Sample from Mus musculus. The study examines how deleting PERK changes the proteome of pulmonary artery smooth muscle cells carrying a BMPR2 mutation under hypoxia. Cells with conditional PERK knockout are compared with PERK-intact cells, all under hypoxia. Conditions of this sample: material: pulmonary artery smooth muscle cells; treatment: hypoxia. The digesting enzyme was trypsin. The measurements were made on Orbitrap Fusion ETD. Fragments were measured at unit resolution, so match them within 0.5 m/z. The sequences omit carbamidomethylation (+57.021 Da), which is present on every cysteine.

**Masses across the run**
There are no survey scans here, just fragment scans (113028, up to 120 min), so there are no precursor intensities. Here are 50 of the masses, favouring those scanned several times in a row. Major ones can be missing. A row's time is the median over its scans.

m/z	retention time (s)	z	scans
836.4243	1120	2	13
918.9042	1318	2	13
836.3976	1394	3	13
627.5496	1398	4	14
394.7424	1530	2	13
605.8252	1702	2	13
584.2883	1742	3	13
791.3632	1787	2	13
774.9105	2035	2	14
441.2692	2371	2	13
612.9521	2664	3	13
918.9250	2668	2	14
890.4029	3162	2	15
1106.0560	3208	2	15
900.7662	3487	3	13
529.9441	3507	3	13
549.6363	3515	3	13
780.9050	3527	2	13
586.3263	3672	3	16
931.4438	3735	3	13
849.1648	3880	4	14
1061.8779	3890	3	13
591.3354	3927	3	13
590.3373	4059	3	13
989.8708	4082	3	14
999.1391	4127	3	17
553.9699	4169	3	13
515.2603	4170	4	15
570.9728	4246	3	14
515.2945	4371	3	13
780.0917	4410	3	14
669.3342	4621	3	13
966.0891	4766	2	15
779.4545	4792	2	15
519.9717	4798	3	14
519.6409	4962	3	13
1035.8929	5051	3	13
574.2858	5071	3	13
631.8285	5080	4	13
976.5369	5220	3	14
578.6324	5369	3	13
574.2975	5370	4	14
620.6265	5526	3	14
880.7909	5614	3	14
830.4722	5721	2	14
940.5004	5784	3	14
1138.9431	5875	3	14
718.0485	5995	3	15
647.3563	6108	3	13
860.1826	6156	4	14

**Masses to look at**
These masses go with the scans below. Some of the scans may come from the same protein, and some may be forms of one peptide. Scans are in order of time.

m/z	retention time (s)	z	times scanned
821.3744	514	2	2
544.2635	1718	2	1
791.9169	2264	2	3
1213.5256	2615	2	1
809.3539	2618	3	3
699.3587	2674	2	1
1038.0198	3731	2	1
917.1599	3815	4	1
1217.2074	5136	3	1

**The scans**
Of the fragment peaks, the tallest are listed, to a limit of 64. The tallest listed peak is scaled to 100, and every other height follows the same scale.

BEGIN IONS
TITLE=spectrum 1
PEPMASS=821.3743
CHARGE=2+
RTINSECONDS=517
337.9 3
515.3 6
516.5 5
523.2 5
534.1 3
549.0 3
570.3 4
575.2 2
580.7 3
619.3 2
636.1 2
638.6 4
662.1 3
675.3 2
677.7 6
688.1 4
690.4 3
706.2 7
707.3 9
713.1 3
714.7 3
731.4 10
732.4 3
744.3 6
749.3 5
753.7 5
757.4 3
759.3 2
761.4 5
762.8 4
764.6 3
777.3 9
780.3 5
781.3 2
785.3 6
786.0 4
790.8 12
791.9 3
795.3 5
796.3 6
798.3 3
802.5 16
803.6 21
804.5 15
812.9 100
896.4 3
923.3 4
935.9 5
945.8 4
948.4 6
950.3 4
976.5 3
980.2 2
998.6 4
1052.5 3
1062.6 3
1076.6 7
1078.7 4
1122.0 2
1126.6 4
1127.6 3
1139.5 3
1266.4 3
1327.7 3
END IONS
Likeliest peptide: unidentified

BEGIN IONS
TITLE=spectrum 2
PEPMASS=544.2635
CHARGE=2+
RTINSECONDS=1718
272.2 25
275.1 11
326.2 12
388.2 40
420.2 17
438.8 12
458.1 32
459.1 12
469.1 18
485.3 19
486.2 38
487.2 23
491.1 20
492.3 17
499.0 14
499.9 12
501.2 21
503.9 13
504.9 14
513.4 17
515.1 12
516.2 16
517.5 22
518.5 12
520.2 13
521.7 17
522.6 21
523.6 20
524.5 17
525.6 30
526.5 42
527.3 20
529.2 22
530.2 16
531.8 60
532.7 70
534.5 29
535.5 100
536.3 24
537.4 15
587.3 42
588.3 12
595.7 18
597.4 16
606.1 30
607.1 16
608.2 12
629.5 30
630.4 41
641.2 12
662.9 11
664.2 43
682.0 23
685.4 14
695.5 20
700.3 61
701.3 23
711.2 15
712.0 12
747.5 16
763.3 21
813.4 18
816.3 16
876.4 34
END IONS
Likeliest peptide: CNILEGEPR (secure)
Interpreted peaks: {"y2 +PR": 272.2, "y4 +GE": 458.1, "y5 +E": 587.3, "y6 +L": 700.3, "y7 +I": 813.4, "b2 +CN": 275.1, "b3 +I": 388.2, "b4 +L": 501.2, "b5 +E": 630.4, "b7 +GE": 816.3, "parent-H2O²⁺": 535.5, "y4 isotope": 459.1, "y5 isotope": 588.3, "y6 isotope": 701.3}

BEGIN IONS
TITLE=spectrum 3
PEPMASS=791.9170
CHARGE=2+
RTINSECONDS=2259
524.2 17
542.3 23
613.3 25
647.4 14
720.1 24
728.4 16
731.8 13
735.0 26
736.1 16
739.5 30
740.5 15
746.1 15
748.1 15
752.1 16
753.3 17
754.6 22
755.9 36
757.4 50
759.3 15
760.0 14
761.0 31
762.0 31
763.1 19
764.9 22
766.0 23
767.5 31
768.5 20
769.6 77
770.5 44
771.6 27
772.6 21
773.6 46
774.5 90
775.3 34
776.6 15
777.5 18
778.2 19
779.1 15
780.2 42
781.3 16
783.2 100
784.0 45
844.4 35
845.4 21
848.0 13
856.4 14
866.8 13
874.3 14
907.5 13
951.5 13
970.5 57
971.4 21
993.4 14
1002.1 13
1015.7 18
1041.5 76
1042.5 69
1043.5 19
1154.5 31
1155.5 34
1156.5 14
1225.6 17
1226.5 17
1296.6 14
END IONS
Likeliest peptide: GKTAAIANSMNYLTK (secure)
Interpreted peaks: {"y6": 769.6, "y7 +S": 856.4, "y8 +N": 970.5, "y9 +A": 1041.5, "y10 +I": 1154.5, "y11 +A": 1225.6, "y12 +A": 1296.6, "b6": 542.3, "b7 +A": 613.3, "y4 or b6-H2O": 524.2, "parent-H2O²⁺": 783.2, "y6 isotope": 770.5, "y8 isotope": 971.4, "y11 isotope": 1226.5}

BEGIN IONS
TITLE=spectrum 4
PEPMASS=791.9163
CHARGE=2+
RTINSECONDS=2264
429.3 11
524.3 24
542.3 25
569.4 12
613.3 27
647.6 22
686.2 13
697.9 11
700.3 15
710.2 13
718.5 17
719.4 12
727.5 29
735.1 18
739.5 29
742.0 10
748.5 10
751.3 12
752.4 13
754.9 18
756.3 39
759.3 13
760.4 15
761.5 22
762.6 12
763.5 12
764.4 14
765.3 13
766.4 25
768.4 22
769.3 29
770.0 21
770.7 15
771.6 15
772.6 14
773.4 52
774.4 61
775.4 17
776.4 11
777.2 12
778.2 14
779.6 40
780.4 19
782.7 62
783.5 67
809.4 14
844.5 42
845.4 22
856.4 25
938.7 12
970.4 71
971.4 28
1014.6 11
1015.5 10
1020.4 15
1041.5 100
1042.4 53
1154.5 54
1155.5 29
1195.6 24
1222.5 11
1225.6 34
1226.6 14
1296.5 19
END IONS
The same precursor as scan 3 and at about the same time. Shared peaks include scan 3's b7, y6, y7, y8, y9, y10, y11 and y12.
Likeliest peptide: GKTAAIANSMNYLTK (secure)
Interpreted peaks: {"y6": 769.3, "y7 +S": 856.4, "y8 +N": 970.4, "y9 +A": 1041.5, "y10 +I": 1154.5, "y11 +A": 1225.6, "y12 +A": 1296.5, "b5": 429.3, "b6 +I": 542.3, "b7 +A": 613.3, "b8 +N": 727.5, "b12": 1222.5, "y6-H2O": 751.3, "y4 or b6-H2O": 524.3, "parent-H2O²⁺": 782.7, "y8 isotope": 971.4, "y9 isotope": 1042.4, "y10 isotope": 1155.5, "y11 isotope": 1226.6}

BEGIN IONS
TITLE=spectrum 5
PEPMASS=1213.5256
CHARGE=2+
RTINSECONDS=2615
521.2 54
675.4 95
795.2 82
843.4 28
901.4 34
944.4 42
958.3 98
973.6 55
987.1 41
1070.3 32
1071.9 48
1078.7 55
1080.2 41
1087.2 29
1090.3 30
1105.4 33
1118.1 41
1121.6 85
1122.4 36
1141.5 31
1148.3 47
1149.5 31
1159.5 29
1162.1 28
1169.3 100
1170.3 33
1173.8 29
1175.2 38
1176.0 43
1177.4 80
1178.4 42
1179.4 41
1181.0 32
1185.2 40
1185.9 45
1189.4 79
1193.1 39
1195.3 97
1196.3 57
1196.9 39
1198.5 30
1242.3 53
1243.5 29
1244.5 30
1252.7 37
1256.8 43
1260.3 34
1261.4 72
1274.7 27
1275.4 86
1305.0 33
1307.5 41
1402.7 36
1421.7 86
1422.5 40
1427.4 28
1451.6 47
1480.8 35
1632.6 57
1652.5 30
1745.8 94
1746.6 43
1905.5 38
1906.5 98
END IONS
Likeliest peptide: AVNHVCNPLCSSEGCWGPEPR (secure)
Interpreted peaks: {"y7": 901.4, "y8 +G": 958.3, "y9 +E": 1087.2, "y11 +SS": 1261.4, "y12 +C": 1421.7, "y15 +NPL": 1745.8, "y16 +C": 1905.5, "b5": 521.2, "b7 +CN": 795.2, "b11": 1252.7, "b15²⁺": 843.4, "y12 isotope": 1422.5, "y15 isotope": 1746.6}

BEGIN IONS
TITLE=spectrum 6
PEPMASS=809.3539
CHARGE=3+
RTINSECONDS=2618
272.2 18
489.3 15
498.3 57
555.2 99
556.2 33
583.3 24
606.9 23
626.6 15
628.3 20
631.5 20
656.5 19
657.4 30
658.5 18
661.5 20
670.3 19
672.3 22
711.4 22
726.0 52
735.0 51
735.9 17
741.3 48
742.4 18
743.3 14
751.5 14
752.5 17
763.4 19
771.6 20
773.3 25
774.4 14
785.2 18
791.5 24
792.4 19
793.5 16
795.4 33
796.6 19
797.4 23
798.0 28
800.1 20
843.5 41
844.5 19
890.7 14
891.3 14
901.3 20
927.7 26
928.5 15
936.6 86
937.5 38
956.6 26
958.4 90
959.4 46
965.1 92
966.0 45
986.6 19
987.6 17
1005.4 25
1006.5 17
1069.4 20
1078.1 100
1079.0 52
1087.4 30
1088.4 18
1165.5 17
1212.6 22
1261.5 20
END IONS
Same neutral mass as scan 5, at another charge and at about the same time. Recurring here: that scan's b7, b15²⁺, y7, y8, y9 and y11.
Likeliest peptide: AVNHVCNPLCSSEGCWGPEPR (secure)
Interpreted peaks: {"y2 +PR": 272.2, "y4 +PE": 498.3, "y5 +G": 555.2, "y6 +W": 741.3, "y7 +C": 901.3, "y8 +G": 958.4, "y9 +E": 1087.4, "y11 +SS": 1261.5, "y11²⁺": 631.5, "y12²⁺ +C": 711.4, "b7": 795.4, "b9 +PL": 1005.4, "b10 +C": 1165.5, "b10²⁺": 583.3, "b11²⁺ +S": 626.6, "b12²⁺ +S": 670.3, "b13²⁺ +E": 735.0, "b14²⁺ +G": 763.4, "b15²⁺ +C": 843.5, "b16²⁺ +W": 936.6, "b17²⁺ +G": 965.1, "b19²⁺ +PE": 1078.1, "b12-H2O²⁺": 661.5, "b13-H2O²⁺": 726.0, "y5 isotope": 556.2, "y6 isotope": 742.4, "b7 isotope": 796.6, "y8 isotope": 959.4, "b9 isotope": 1006.5, "y9 isotope": 1088.4}

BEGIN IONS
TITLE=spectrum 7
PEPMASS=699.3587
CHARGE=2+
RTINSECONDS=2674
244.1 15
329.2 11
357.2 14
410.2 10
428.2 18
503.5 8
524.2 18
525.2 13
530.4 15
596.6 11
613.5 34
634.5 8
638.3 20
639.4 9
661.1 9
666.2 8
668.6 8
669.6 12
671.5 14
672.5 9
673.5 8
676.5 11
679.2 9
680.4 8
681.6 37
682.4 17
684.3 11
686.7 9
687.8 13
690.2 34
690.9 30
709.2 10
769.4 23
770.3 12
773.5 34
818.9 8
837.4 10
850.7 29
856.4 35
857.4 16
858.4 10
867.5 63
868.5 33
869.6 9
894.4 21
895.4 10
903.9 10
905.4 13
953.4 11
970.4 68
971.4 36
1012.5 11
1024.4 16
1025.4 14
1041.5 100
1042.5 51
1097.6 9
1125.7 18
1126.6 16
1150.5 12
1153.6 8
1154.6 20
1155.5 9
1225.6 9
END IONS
Against scan 4, the neutral mass is about 185.12 Da lighter. Recurring here: that scan's y6, y7, y8, y9, y10 and y11. Shifted by that mass: scan 4's b5 to 244.1 (b3 here), b6 to 357.2 (b4 here), b7 to 428.2 (b5 here).
Likeliest peptide: TAAIANSMNYLTK (secure)
Interpreted peaks: {"y4": 524.2, "y5 +N": 638.3, "y6 +M": 769.4, "y7 +S": 856.4, "y8 +N": 970.4, "y9 +A": 1041.5, "y10 +I": 1154.6, "y11 +A": 1225.6, "y11²⁺": 613.5, "b3 +TAA": 244.1, "b4 +I": 357.2, "b5 +A": 428.2, "b11": 1150.5, "y8-NH3": 953.4, "y9-NH3": 1024.4, "b5-H2O": 410.2, "a4": 329.2, "parent-H2O²⁺": 690.2, "y5 isotope": 639.4, "y6 isotope": 770.3, "y8 isotope": 971.4, "y9 isotope": 1042.5, "y10 isotope": 1155.5}

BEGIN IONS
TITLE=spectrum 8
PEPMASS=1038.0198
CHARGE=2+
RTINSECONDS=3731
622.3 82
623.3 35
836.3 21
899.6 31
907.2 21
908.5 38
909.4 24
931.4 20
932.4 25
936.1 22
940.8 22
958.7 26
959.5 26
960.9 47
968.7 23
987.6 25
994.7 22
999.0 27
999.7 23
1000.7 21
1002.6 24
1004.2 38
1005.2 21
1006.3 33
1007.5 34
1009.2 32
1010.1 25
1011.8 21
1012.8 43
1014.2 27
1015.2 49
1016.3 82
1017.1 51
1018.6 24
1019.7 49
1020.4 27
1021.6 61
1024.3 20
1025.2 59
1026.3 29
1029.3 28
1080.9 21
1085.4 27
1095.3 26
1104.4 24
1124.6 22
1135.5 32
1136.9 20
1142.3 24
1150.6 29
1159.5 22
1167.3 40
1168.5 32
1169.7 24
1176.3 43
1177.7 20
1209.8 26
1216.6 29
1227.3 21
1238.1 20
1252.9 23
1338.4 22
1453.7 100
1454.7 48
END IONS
Likeliest peptide: TNRFTSSFQGIVDAYGVGR (probable)
Interpreted peaks: {"y6": 622.3, "y8 +VD": 836.3, "y10 +GI": 1006.3, "y18²⁺": 987.6, "b13": 1453.7, "parent-H2O²⁺": 1029.3, "y6 isotope": 623.3, "b13 isotope": 1454.7}

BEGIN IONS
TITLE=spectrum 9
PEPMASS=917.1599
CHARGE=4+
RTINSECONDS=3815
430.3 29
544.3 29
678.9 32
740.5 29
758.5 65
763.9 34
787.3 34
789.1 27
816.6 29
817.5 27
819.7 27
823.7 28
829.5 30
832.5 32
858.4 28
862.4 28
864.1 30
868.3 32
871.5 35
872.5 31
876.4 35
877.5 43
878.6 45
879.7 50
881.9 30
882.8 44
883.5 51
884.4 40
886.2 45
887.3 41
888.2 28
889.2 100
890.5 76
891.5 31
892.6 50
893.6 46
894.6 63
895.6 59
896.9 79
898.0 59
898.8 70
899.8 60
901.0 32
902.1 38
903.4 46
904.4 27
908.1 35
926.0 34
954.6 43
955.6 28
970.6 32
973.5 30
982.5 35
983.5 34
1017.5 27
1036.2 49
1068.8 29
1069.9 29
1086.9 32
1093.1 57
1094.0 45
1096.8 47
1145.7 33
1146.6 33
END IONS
Likeliest peptide: FQDEATCKDTCPPLMLYNPTTYQMDVNPEGK picked at isotope +2 (probable)
Interpreted peaks: {"y4": 430.3, "y5 +N": 544.3, "y7 +DV": 758.5, "y9 +QM": 1017.5, "b11²⁺": 678.9, "b14²⁺ +PPL": 832.5, "b16²⁺ +ML": 954.6, "b17²⁺ +Y": 1036.2, "b18²⁺ +N": 1093.1}

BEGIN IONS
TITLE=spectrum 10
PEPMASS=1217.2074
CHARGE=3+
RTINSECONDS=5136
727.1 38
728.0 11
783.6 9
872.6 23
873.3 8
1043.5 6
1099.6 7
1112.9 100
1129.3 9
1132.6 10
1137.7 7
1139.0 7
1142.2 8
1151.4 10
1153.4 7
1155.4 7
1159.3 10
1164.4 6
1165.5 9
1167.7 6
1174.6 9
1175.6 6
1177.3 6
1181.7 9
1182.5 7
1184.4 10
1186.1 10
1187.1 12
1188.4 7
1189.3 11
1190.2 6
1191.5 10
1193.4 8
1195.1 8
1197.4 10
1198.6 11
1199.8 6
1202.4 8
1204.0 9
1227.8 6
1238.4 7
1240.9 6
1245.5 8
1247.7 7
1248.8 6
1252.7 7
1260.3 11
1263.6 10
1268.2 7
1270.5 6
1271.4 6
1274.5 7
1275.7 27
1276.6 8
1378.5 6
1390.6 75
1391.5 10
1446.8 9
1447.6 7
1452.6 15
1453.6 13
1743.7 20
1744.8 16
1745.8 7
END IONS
Likeliest peptide: ALMDEEDMEDVVDADEYLIPQQGFFNSPSTSR picked at isotope +1 (uncertain)
Interpreted peaks: {"y10": 1099.6, "y11 +Q": 1227.8, "y13 +PQ": 1452.6, "y13²⁺": 727.1, "y14²⁺ +I": 783.6, "y18²⁺": 1043.5, "y21²⁺ +VDA": 1186.1, "b22²⁺": 1275.7, "b11-H2O": 1260.3, "a10": 1151.4, "y13 isotope": 1453.6}

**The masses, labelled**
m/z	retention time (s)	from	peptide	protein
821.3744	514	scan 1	unlabelled	-
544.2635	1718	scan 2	CNILEGEPR	Egfr
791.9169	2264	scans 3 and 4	GKTAAIANSMNYLTK	Uggt1
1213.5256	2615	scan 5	AVNHVCNPLCSSEGCWGPEPR	Egfr
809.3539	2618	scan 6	AVNHVCNPLCSSEGCWGPEPR	Egfr
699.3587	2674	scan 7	TAAIANSMNYLTK	Uggt1
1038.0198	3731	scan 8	TNRFTSSFQGIVDAYGVGR	Tcirg1
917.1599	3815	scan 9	FQDEATCKDTCPPLMLYNPTTYQMDVNPEGK picked at isotope +2	Egfr
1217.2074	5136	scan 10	ALMDEEDMEDVVDADEYLIPQQGFFNSPSTSR picked at isotope +1 (uncertain)	Egfr, if the peptide is right

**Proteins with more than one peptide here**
- Scans 2, 5, 6 and 9: 3 peptides of Epidermal growth factor receptor (Egfr, Q01279). These scans cover residues 254-284, 501-521 and 539-547 of its 1210 residues. Scan 10 may belong here too.
- Scans 3, 4 and 7: 2 peptides of UDP-glucose:glycoprotein glucosyltransferase 1 (Uggt1, Q6P5E4). These scans cover residues 730-744 of its 1551 residues.